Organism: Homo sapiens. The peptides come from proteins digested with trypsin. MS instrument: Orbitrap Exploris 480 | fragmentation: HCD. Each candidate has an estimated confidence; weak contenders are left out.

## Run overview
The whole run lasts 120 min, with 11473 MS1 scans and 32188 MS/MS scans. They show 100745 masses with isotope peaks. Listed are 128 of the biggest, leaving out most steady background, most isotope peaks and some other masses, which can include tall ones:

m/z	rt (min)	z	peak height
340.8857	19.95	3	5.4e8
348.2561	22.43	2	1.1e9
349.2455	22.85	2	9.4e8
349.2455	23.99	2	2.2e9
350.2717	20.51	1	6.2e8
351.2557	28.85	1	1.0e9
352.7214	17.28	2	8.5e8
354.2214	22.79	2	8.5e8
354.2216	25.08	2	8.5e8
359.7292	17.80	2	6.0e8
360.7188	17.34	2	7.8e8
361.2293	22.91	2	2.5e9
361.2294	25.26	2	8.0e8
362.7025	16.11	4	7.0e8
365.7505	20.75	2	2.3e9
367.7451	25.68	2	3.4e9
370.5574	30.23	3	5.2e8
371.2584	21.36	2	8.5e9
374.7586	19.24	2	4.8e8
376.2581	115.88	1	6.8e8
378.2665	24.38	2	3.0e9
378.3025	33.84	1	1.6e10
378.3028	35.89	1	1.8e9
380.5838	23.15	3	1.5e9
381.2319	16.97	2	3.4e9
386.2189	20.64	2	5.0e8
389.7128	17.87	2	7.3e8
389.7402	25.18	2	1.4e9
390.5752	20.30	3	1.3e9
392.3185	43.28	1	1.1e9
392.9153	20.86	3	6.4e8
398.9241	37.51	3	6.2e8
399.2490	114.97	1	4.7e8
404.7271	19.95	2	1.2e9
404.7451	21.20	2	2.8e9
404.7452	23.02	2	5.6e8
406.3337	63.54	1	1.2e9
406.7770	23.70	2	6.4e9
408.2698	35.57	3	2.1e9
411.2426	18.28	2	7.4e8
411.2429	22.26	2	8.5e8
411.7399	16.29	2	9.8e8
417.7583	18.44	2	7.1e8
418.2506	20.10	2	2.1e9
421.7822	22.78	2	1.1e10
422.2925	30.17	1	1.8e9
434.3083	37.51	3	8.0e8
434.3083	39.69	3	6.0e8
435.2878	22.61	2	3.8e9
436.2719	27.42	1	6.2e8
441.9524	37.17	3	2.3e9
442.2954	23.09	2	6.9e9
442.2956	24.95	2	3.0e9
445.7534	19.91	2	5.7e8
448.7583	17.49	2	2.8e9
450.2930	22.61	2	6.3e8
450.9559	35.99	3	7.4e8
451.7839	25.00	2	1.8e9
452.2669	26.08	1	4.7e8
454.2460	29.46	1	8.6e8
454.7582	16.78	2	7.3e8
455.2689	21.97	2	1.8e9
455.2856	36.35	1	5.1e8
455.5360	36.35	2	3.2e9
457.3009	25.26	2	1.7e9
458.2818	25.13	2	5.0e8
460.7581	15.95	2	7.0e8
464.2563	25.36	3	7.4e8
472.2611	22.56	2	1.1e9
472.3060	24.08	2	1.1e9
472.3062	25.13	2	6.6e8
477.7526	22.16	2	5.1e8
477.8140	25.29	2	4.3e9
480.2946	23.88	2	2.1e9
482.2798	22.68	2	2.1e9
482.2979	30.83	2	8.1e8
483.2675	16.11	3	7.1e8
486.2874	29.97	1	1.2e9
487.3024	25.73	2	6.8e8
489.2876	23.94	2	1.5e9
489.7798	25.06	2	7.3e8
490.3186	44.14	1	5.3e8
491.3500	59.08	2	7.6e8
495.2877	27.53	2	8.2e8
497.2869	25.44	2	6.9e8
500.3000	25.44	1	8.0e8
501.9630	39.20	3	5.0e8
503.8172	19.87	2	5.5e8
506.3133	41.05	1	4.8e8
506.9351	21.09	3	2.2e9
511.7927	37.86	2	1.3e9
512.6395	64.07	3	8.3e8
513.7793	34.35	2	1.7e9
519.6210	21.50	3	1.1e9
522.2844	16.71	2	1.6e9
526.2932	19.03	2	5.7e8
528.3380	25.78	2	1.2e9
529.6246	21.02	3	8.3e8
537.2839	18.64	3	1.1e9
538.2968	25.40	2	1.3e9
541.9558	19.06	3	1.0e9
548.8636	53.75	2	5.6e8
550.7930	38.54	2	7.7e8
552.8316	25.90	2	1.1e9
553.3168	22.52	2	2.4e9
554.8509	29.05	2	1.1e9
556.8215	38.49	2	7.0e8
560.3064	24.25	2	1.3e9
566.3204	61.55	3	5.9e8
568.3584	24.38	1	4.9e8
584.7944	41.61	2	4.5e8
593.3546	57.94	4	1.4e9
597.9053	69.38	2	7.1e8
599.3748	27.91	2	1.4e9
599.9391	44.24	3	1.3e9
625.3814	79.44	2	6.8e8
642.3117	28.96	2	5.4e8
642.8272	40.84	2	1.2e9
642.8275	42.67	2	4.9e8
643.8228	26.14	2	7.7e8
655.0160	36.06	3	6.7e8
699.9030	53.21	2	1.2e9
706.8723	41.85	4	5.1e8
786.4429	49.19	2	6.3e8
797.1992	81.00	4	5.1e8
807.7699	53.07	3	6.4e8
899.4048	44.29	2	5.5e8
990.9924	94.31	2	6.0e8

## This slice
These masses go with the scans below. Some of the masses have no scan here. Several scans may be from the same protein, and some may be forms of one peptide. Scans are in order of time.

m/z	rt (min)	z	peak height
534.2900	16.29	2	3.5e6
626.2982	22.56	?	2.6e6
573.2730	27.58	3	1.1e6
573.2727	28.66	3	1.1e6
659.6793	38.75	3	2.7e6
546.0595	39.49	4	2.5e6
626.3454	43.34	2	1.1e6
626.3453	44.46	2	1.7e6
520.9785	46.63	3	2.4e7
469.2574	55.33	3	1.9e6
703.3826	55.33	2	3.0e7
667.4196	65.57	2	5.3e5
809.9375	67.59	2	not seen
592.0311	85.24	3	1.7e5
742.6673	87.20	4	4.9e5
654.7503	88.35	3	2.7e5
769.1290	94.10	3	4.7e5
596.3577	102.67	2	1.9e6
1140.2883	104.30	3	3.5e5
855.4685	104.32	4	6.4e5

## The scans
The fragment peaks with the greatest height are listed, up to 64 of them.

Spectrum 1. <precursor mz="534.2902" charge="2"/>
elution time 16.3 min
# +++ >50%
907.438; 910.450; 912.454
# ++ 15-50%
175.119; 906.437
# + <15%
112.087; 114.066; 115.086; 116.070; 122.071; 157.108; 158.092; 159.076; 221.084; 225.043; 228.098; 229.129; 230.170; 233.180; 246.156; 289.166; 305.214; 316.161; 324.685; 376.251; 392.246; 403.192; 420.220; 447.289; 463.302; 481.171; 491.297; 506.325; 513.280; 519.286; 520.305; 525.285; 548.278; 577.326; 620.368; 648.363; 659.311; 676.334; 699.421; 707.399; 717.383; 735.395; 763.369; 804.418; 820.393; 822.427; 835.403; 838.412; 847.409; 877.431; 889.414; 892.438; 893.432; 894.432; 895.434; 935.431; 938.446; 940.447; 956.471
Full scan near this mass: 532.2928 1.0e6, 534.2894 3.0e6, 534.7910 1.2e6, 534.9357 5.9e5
Peak identities:
175.12 y1
246.16 y2
420.22 y4
548.28 y6
676.33 y7
392.25 b1
520.31 b2
577.33 b3
648.36 b4
735.40 b5
822.43 b6
157.11 y1-H2O
158.09 y1-NH3
229.13 y2-NH3
316.16 y3-NH3
403.19 y4-NH3
659.31 y7-NH3
717.38 b5-H2O
804.42 b6-H2O
620.37 a4
707.40 a5
525.29 parent-H2O 2+
112.09 imm(R-NH3)
305.21 whole tag
Peptide: (+304.21)-SQGASSAR (prob. 0.99)
Source protein: Thrombospondin type-1 domain-containing protein 4 (THSD4, Q6ZMP0)

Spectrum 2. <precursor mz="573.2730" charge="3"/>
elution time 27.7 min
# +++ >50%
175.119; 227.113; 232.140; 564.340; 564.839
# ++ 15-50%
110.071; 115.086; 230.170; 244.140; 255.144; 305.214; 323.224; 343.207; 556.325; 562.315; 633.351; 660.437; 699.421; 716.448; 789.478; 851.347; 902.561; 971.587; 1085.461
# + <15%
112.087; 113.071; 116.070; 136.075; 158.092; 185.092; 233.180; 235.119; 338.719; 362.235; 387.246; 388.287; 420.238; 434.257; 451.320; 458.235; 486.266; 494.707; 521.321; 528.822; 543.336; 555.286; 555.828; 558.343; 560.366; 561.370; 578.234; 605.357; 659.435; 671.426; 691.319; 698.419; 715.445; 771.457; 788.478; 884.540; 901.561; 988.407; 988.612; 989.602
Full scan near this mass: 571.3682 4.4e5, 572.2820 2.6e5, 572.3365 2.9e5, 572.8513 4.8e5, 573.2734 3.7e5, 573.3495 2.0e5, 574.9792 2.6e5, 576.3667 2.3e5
Peak identities:
175.12 y1
232.14 y2
578.23 y5
691.32 y6
851.35 y7
988.41 y8
494.71 y8 2+
1085.46 y9
434.26 b1
562.32 b2
633.35 b3
158.09 y1-NH3
605.36 a3
110.07 imm(H)
112.09 imm(R-NH3)
305.21 whole tag
Peptide: (+304.21)-EQAPHC(+57.02)IC(+57.02)AN(+0.98)GR (prob. 0.99)
Source protein: Alpha-2-macroglobulin (A2M, P01023)

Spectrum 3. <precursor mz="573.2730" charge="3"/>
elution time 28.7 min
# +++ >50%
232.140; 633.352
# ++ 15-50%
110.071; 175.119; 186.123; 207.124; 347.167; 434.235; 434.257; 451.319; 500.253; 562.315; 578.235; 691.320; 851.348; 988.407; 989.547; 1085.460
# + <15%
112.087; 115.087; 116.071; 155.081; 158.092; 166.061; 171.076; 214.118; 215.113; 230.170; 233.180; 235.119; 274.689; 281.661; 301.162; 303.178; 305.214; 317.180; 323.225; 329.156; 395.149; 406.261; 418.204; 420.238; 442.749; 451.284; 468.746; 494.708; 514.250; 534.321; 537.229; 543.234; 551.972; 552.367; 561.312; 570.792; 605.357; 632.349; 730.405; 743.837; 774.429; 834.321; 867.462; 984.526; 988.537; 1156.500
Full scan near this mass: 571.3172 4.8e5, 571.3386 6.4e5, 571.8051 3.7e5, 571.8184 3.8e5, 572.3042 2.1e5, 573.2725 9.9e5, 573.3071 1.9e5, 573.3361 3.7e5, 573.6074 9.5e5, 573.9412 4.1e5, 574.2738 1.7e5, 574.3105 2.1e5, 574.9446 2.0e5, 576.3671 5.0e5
Same precursor as scan 2. Shared peaks include scan 2's y1, y2, y5, y6, y7, y8, y8 2+ and y9.
Peak identities:
175.12 y1
232.14 y2
347.17 y3
418.20 y4
578.24 y5
691.32 y6
851.35 y7
988.41 y8
494.71 y8 2+
1085.46 y9
543.23 y9 2+
1156.50 y10
434.26 b1
562.32 b2
633.35 b3
730.41 b4
867.46 b5
434.24 b5 2+
514.25 b6 2+
570.79 b7 2+
743.84 b10 2+
158.09 y1-NH3
215.11 y2-NH3
329.16 y3-H2O
834.32 y7-NH3
406.26 a1
534.32 a2
605.36 a3
207.12 int PH-CO
235.12 int PH
395.15 int PHC(+57.02)
110.07 imm(H)
112.09 imm(R-NH3)
305.21 whole tag
Peptide: (+304.21)-EQAPHC(+57.02)IC(+57.02)AN(+0.98)GR (prob. 0.99)
Source protein: Alpha-2-macroglobulin (A2M, P01023)

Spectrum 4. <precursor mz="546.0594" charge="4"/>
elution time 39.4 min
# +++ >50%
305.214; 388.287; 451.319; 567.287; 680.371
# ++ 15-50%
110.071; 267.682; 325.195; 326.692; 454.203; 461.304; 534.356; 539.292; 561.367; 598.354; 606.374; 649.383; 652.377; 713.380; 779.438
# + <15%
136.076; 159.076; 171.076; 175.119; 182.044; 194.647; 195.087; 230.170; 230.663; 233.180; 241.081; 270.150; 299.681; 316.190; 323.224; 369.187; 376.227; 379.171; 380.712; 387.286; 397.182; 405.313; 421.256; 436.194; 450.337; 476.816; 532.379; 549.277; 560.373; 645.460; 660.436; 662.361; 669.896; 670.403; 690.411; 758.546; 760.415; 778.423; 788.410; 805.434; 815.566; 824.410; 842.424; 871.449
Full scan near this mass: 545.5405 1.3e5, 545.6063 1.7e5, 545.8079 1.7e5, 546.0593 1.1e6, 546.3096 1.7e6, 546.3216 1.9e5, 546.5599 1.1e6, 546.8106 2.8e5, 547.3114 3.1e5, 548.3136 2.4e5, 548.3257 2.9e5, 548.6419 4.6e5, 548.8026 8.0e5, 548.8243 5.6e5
Peak identities:
451.32 y1
598.35 y2
299.68 y2 2+
713.38 y3
842.42 y4
159.08 b2
397.18 b4
454.20 b5
567.29 b6
680.37 b7
779.44 b8
606.37 b9 2+
670.40 b10 2+
534.36 y2-CH4SO
267.68 y2-CH4SO 2+
649.38 y3-CH4SO
778.42 y4-CH4SO
824.41 y4-H2O
379.17 b4-H2O
436.19 b5-H2O
549.28 b6-H2O
662.36 b7-H2O
369.19 a4
539.29 a6
652.38 a7
421.26 int HGLL
645.46 int LVK(+304.21)
660.44 int VK(+304.21)Q
690.41 int K(+304.21)QE
758.55 int LLVK(+304.21)
805.43 int K(+304.21)QED
110.07 imm(H)
305.21 whole tag
Peptide: TGTHGLLVK(+304.21)QEDM(+15.99)K(+304.21) (prob. 0.99)
Source protein: Alpha-2-macroglobulin (A2M, P01023)

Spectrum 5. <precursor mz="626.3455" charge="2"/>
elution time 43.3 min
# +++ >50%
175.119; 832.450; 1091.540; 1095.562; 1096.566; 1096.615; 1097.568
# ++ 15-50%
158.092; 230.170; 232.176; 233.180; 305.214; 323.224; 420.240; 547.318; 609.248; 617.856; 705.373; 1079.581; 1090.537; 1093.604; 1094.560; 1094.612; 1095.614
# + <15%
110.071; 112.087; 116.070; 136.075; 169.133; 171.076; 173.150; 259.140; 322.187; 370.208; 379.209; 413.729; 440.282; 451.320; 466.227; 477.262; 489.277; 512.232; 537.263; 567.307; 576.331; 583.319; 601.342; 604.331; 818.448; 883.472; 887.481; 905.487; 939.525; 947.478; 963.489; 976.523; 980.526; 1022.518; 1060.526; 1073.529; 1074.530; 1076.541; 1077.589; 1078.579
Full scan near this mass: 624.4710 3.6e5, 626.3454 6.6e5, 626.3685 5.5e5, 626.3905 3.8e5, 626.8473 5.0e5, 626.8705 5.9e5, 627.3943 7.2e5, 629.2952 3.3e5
Peak identities:
175.12 y1
547.32 y5
832.45 y8
420.24 b1
477.26 b2
576.33 b3
705.37 b4
905.49 b6
976.52 b7
158.09 y1-NH3
259.14 y2-NH3
379.21 y7-H2O 2+
887.48 b6-H2O
112.09 imm(R-NH3)
305.21 whole tag
Peptide: (+304.21)-N(+0.98)GVELSATR (prob. 0.99)
Source protein: Neuroplastin (NPTN, Q9Y639)

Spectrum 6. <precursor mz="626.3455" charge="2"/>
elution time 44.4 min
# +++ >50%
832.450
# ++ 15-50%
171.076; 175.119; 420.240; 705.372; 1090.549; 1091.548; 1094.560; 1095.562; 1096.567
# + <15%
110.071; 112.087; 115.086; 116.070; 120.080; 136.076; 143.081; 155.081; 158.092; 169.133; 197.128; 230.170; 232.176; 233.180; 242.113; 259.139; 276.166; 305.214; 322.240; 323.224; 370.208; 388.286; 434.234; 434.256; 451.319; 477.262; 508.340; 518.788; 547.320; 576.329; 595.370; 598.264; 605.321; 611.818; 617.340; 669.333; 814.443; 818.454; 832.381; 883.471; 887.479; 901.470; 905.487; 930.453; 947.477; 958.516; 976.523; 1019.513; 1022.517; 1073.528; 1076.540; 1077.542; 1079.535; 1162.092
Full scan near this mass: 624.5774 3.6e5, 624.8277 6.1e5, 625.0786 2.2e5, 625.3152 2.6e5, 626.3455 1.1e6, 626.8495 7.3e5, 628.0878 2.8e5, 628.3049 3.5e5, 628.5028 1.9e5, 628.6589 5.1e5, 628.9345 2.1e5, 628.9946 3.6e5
The same precursor as scan 5. Shared peaks include scan 5's b2, b3, b4, b6, b7, y1, y5 and y8.
Peak identities:
175.12 y1
276.17 y2
434.23 y4
547.32 y5
832.45 y8
420.24 b1
477.26 b2
576.33 b3
705.37 b4
818.45 b5
905.49 b6
976.52 b7
158.09 y1-NH3
259.14 y2-NH3
814.44 y8-H2O
887.48 b6-H2O
958.52 b7-H2O
617.34 parent-H2O 2+
112.09 imm(R-NH3)
305.21 whole tag
Peptide: (+304.21)-N(+0.98)GVELSATR (prob. 0.99)
Source protein: Neuroplastin (NPTN, Q9Y639)

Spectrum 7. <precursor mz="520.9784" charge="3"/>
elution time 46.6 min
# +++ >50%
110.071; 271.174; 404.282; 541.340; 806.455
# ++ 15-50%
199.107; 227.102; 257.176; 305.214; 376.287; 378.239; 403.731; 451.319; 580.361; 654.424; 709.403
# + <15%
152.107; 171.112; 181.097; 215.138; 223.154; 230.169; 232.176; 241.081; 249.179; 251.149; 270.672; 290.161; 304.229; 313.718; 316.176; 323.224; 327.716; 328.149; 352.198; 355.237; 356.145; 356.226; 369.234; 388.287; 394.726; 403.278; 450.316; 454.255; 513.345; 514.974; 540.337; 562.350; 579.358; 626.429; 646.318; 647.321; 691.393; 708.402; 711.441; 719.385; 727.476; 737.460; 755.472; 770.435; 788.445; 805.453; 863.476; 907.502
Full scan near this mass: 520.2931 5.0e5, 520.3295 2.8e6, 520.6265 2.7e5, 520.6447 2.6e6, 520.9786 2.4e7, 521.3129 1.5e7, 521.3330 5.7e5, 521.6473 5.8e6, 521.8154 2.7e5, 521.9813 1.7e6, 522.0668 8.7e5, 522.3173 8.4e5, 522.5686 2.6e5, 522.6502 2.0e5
Peak identities:
451.32 y1
580.36 y2
709.40 y3
806.46 y4
403.73 y4 2+
907.50 y5
454.26 y5 2+
404.28 b1
541.34 b2
271.17 b2 2+
654.42 b3
327.72 b3 2+
755.47 b4
378.24 b4 2+
562.35 y2-H2O
691.39 y3-H2O
788.45 y4-H2O
394.73 y4-H2O 2+
737.46 b4-H2O
369.23 b4-H2O 2+
376.29 a1
513.35 a2
626.43 a3
727.48 a4
514.97 parent-H2O 3+
171.11 int TP-CO
181.10 int TP-H2O
199.11 int TP
215.14 int LT
223.15 int HL-CO
227.10 int PE
251.15 int HL
328.15 int TPE
352.20 int HLT
356.15 int PEE
110.07 imm(H)
305.21 whole tag
Peptide: (+304.21)-VHLTPEEK(+304.21) (prob. 0.99)
Source protein: Hemoglobin subunit beta (HBB, P68871) (or a close relative)

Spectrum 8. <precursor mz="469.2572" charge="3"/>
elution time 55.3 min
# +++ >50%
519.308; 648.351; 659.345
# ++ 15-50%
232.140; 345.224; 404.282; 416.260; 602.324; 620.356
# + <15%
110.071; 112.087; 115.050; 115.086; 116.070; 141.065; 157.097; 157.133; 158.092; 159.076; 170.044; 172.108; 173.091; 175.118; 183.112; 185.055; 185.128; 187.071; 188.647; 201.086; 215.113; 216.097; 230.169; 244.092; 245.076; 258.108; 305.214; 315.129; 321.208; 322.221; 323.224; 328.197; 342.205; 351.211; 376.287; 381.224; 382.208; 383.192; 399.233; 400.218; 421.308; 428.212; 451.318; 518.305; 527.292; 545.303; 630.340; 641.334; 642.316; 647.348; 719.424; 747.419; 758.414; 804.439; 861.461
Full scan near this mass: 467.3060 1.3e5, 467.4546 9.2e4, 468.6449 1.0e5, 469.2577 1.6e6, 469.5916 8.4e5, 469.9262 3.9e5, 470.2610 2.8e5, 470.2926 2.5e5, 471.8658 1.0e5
Peak identities:
175.12 y1
232.14 y2
345.22 y3
416.26 y4
545.30 y5
602.32 y6
659.35 y7
758.41 y8
404.28 b1
519.31 b2
648.35 b3
747.42 b4
804.44 b5
861.46 b6
158.09 y1-NH3
215.11 y2-NH3
328.20 y3-NH3
399.23 y4-NH3
527.29 y5-H2O
641.33 y7-H2O
642.32 y7-NH3
630.34 b3-H2O
376.29 a1
620.36 a3
719.42 a4
115.05 int GG
157.10 int VG
157.13 int AL-CO
159.08 int GE-CO
173.09 int EA-CO
185.13 int AL
187.07 int GE
201.09 int EA
244.09 int GGE
245.08 int DE
258.11 int GEA
315.13 int GGEA
112.09 imm(R-NH3)
305.21 whole tag
Peptide: (+304.21)-VDEVGGEALGR (prob. 0.99)
Source protein: Hemoglobin subunit beta (HBB, P68871) (or a close relative)

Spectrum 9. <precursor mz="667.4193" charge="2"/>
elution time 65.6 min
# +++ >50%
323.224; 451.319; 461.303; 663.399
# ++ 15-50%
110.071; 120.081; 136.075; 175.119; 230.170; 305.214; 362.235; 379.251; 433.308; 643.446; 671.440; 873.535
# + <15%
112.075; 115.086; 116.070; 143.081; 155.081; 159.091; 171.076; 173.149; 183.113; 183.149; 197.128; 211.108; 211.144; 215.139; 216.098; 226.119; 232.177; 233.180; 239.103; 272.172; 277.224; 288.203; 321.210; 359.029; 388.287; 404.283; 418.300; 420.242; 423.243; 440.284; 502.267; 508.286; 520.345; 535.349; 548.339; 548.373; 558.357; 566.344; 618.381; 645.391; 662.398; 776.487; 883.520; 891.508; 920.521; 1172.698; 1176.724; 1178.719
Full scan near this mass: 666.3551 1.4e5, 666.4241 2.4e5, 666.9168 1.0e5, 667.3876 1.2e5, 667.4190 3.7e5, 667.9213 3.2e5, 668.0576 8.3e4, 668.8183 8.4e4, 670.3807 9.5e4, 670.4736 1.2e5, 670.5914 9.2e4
Peak identities:
451.32 y1
566.34 y2
663.40 y3
776.49 y4
873.54 y5
362.24 b1
461.30 b2
558.36 b3
671.44 b4
883.52 b6
548.34 y2-H2O
645.39 y3-H2O
433.31 a2
643.45 a4
183.15 int PI-CO
197.13 int VP
211.14 int PI
305.21 whole tag
Peptide: (+304.21)-GVPIPN(+0.98)K(+304.21) (prob. 0.99)
Source protein: Alpha-2-macroglobulin (A2M, P01023) (or a close relative)

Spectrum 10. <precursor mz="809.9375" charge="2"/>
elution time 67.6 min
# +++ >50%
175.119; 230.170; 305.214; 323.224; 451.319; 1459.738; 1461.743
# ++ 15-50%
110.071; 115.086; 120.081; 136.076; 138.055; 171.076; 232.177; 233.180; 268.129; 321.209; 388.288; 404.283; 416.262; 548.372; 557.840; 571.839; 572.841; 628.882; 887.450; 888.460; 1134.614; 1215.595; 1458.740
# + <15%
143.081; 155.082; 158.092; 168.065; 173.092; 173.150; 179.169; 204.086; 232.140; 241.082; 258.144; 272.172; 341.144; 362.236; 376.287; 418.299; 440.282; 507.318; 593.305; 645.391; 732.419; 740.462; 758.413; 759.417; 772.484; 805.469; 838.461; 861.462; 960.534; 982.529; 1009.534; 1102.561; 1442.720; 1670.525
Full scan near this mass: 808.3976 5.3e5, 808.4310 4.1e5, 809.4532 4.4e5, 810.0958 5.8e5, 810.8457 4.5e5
Compared with scan 8, this peptide measures about 213.11 Da heavier. Shared peaks include that scan's b1, y1, y2, y4 and y8. Moved by the same mass: scan 8's b2 to 732.42 (b4 here), b3 to 861.46 (b5 here), b4 to 960.53 (b6 here).
Peak identities:
175.12 y1
232.14 y2
416.26 y4
758.41 y8
887.45 y9
1215.60 y12
404.28 b1
732.42 b4
861.46 b5
960.53 b6
158.09 y1-NH3
376.29 a1
305.21 whole tag
888.46 y9 M+1
Peptide: (+304.21)-VNVDEVGGEALGR (prob. 0.99)
Source protein: Hemoglobin subunit beta (HBB, P68871) (or a close relative)

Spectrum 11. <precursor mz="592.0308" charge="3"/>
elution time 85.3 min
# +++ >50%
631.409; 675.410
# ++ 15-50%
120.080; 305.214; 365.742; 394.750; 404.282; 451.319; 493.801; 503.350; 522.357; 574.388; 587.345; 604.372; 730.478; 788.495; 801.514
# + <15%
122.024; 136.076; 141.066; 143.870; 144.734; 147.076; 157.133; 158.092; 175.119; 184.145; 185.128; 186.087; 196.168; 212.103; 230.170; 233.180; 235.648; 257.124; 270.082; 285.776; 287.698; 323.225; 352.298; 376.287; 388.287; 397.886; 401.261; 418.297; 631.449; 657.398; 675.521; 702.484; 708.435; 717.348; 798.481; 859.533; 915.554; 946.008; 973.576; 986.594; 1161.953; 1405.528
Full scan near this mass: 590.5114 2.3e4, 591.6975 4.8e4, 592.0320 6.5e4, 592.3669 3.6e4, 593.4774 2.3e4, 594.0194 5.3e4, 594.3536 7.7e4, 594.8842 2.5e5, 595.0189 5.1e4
Peak identities:
451.32 y1
604.37 y2
675.41 y3
788.50 y4
394.75 y4 2+
859.53 y5
973.58 y6
404.28 b1
503.35 b2
574.39 b3
631.41 b4
730.48 b5
801.51 b6
915.55 b7
986.59 b8
587.35 y2-NH3
657.40 y3-H2O
376.29 a1
702.48 a5
157.13 int AL-CO
158.09 int AN-CO
185.13 int AL
186.09 int AN
257.12 int ANA
305.21 whole tag
Peptide: (+304.21)-VVAGVANALAH(+15.99)K(+304.21) (prob. 0.90)
Source protein: Hemoglobin subunit beta (HBB, P68871) (or a close relative)

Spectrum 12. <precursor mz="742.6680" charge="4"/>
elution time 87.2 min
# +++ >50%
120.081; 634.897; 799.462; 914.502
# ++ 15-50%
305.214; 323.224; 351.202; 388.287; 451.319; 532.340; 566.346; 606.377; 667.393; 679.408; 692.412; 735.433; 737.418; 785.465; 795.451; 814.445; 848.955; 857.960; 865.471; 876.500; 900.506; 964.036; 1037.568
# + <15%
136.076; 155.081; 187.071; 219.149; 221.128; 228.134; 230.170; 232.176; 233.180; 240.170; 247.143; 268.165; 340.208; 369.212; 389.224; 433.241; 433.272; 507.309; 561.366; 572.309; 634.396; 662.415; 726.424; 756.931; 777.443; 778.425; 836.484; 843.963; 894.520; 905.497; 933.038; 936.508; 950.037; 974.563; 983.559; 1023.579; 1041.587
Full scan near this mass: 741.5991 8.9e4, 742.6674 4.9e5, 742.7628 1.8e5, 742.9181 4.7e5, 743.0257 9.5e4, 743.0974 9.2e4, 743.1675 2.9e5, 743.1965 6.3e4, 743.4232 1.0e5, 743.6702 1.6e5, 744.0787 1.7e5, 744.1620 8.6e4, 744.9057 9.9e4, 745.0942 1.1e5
Peak identities:
451.32 y1
566.35 y2
667.39 y3
795.45 y4
894.52 y5
1041.59 y6
507.31 b2
606.38 b3
737.42 b4
836.48 b5
634.90 b6 2+
692.41 b7 2+
756.93 b8 2+
814.45 b9 2+
857.96 b10 2+
914.50 b11 2+
964.04 b12 2+
1037.57 b13 2+
777.44 y4-H2O
778.43 y4-NH3
389.22 y4-H2O 2+
876.50 y5-H2O
1023.58 y6-H2O
848.96 b10-H2O 2+
905.50 b11-H2O 2+
219.15 int VF-CO
228.13 int VQ
247.14 int VF
120.08 imm(F)
305.21 whole tag
Peptide: (+304.21)-TTVMVK(+304.21)N(+0.98)EDSLVFVQTDK(+304.21) (prob. 0.99)
Source protein: Alpha-2-macroglobulin (A2M, P01023)

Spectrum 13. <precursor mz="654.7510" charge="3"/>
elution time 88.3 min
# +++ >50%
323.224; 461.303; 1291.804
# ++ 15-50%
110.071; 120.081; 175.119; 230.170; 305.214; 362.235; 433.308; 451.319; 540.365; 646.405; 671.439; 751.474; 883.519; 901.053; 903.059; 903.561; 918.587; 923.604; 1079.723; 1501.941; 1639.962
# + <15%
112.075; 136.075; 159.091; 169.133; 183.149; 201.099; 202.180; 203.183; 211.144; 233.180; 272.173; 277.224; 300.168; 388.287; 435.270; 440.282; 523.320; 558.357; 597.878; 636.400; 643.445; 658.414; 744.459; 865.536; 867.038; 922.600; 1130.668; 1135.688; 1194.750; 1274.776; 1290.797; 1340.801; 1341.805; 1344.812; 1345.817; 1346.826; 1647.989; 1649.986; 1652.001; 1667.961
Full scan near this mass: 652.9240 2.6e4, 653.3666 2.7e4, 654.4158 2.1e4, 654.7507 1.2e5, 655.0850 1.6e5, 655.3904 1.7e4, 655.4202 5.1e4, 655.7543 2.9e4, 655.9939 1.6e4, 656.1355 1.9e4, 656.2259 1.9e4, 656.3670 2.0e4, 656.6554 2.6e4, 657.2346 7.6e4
Compared with scan 9, the neutral mass is about 628.41 Da heavier. Shared peaks include that scan's b1, b2, b3, b4 and b6. Shifted by that mass: that scan's y1 to 1079.72 (y6 here), y2 to 1194.75 (y7 here), y3 to 1291.80 (y8 here), y5 to 1501.94 (y10 here).
Peak identities:
175.12 y1
435.27 y3
1079.72 y6
540.37 y6 2+
1194.75 y7
597.88 y7 2+
1291.80 y8
646.41 y8 2+
1501.94 y10
751.47 y10 2+
362.24 b1
461.30 b2
558.36 b3
671.44 b4
883.52 b6
658.41 b7 2+
1274.78 y8-NH3
433.31 a2
643.45 a4
183.15 int PI-CO
211.14 int PI
744.46 int PN(+0.98)K(+304.21)V
120.08 imm(F)
305.21 whole tag
Peptide: (+304.21)-GVPIPN(+0.98)K(+304.21)VIFIR (prob. 0.99)
Source protein: Alpha-2-macroglobulin (A2M, P01023)

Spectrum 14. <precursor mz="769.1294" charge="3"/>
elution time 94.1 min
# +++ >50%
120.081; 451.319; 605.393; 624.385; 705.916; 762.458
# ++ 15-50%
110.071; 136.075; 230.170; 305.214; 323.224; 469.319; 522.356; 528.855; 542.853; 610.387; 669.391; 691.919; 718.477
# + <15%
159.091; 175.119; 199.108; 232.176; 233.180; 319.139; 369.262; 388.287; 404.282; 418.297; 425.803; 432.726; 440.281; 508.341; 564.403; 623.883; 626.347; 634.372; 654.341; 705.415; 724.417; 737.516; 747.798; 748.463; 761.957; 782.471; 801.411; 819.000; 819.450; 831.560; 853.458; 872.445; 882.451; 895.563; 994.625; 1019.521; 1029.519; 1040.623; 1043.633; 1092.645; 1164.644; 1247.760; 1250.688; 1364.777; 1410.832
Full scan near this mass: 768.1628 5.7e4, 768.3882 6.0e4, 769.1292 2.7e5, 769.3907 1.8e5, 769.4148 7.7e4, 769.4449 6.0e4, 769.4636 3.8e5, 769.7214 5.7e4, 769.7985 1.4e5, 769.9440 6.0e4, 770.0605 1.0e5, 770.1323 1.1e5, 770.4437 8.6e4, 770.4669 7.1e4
Peak identities:
451.32 y1
522.36 y2
669.39 y3
782.47 y4
895.56 y5
737.52 b1
369.26 b1 2+
425.80 b2 2+
469.32 b3 2+
542.85 b4 2+
1247.76 b5
624.39 b5 2+
1410.83 b6
705.92 b6 2+
762.46 b7 2+
819.00 b8 2+
605.39 y3-CH4SO
718.48 y4-CH4SO
831.56 y5-CH4SO
994.63 y6-CH4SO
747.80 parent-CH4SO 3+
120.08 imm(F)
136.08 imm(Y)
305.21 whole tag
Peptide: (+304.21)-K(+304.21)LSFYYLIM(+15.99)AK(+304.21) (prob. 0.99)
Source protein: Alpha-2-macroglobulin (A2M, P01023)

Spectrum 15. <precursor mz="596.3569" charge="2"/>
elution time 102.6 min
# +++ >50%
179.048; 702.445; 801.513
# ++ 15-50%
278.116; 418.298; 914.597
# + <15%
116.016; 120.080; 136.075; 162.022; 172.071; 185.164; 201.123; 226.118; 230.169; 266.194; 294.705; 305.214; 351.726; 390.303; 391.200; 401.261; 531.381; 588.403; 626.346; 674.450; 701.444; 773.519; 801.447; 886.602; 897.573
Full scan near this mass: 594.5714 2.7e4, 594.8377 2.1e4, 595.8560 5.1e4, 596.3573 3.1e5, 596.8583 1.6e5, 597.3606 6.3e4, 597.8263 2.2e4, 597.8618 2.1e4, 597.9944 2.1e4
Peak identities:
179.05 y1
278.12 y2
391.20 y3
418.30 b1
531.38 b2
588.40 b3
702.45 b4
801.51 b5
914.60 b6
897.57 b6-NH3
390.30 a1
674.45 a4
773.52 a5
886.60 a6
172.07 int GN
305.21 whole tag
Peptide: (+304.21)-LLGNVLVC(+57.02) (prob. 0.99)
Source protein: Hemoglobin subunit beta (HBB, P68871) (or a close relative)

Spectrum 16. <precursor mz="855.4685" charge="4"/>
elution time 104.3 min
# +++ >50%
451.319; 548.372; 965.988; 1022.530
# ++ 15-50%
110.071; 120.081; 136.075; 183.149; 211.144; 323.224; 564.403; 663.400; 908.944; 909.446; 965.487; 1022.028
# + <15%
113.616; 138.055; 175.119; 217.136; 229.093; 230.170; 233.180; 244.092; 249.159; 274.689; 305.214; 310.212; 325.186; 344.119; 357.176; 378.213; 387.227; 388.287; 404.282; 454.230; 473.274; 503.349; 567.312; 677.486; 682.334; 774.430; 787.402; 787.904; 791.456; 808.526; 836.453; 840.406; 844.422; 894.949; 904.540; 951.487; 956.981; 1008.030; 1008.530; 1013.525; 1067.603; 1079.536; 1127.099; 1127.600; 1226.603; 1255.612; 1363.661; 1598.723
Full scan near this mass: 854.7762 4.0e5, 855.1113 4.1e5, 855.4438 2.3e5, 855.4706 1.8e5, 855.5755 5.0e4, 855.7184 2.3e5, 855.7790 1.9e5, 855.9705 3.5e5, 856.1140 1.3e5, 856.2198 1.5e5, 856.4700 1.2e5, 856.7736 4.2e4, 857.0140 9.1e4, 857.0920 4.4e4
Peak identities:
451.32 y1
548.37 y2
274.69 y2 2+
663.40 y3
791.46 y4
904.54 y5
1067.60 y6
404.28 b1
503.35 b2
836.45 b5
965.49 b6
1079.54 b7
1226.60 b8
1363.66 b9
682.33 b9 2+
787.40 b11 2+
844.42 b12 2+
908.94 b13 2+
1022.03 b15 2+
1127.10 b17 2+
774.43 y4-NH3
387.23 y4-H2O 2+
956.98 b14-NH3 2+
183.15 int PL-CO
211.14 int PL
244.09 int EN
310.21 int PLV
325.19 int PLN
357.18 int LNE
454.23 int PLNE
473.27 int PLVY
567.31 int PLNEL
110.07 imm(H)
120.08 imm(F)
136.08 imm(Y)
305.21 whole tag
787.90 b11 2+ M+1
909.45 b13 2+ M+1
1022.53 b15 2+ M+1
1127.60 b17 2+ M+1
Peptide: (+304.21)-VVSMDENFHPLNELIPLVYIQDPK(+304.21) (prob. 0.99)
Source protein: Alpha-2-macroglobulin (A2M, P01023)

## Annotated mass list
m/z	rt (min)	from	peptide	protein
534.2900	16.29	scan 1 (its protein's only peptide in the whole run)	(+304.21)-SQGASSAR	THSD4 (rests on one peptide)
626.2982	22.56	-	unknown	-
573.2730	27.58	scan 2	(+304.21)-EQAPHC(+57.02)IC(+57.02)AN(+0.98)GR	A2M
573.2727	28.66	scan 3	(+304.21)-EQAPHC(+57.02)IC(+57.02)AN(+0.98)GR	A2M
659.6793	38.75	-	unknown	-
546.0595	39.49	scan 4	TGTHGLLVK(+304.21)QEDM(+15.99)K(+304.21)	A2M
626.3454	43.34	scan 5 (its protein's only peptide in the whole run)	(+304.21)-N(+0.98)GVELSATR	NPTN (rests on one peptide)
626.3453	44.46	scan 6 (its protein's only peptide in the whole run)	(+304.21)-N(+0.98)GVELSATR	NPTN (rests on one peptide)
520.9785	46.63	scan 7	(+304.21)-VHLTPEEK(+304.21)	HBB (or a close relative)
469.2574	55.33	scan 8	(+304.21)-VDEVGGEALGR	HBB (or a close relative)
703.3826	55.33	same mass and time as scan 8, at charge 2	(+304.21)-VDEVGGEALGR	HBB (or a close relative)
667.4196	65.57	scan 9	(+304.21)-GVPIPN(+0.98)K(+304.21)	A2M (or a close relative)
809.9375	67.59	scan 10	(+304.21)-VNVDEVGGEALGR	HBB (or a close relative)
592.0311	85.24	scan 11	(+304.21)-VVAGVANALAH(+15.99)K(+304.21)	HBB (or a close relative)
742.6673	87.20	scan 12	(+304.21)-TTVMVK(+304.21)N(+0.98)EDSLVFVQTDK(+304.21)	A2M
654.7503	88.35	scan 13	(+304.21)-GVPIPN(+0.98)K(+304.21)VIFIR	A2M
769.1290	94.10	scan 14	(+304.21)-K(+304.21)LSFYYLIM(+15.99)AK(+304.21)	A2M
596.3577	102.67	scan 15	(+304.21)-LLGNVLVC(+57.02)	HBB (or a close relative)
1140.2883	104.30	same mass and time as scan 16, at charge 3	(+304.21)-VVSMDENFHPLNELIPLVYIQDPK(+304.21)	A2M
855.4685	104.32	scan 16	(+304.21)-VVSMDENFHPLNELIPLVYIQDPK(+304.21)	A2M

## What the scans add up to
- Scans 2, 3, 4, 9, 12, 13, 14 and 16: 7 peptides of Alpha-2-macroglobulin (A2M, P01023). These scans cover residues 118-135, 148-171, 376-387, 492-502, 508-521 and 842-853 of its 1474 residues. 1 of the peptides could also come from a close relative.
- Scans 7, 8, 10, 11 and 15: 5 peptides of Hemoglobin subunit beta (HBB, P68871). These scans cover residues 2-9, 19-31, 106-113 and 134-145 of its 147 residues. 3 of the peptides could also come from a close relative.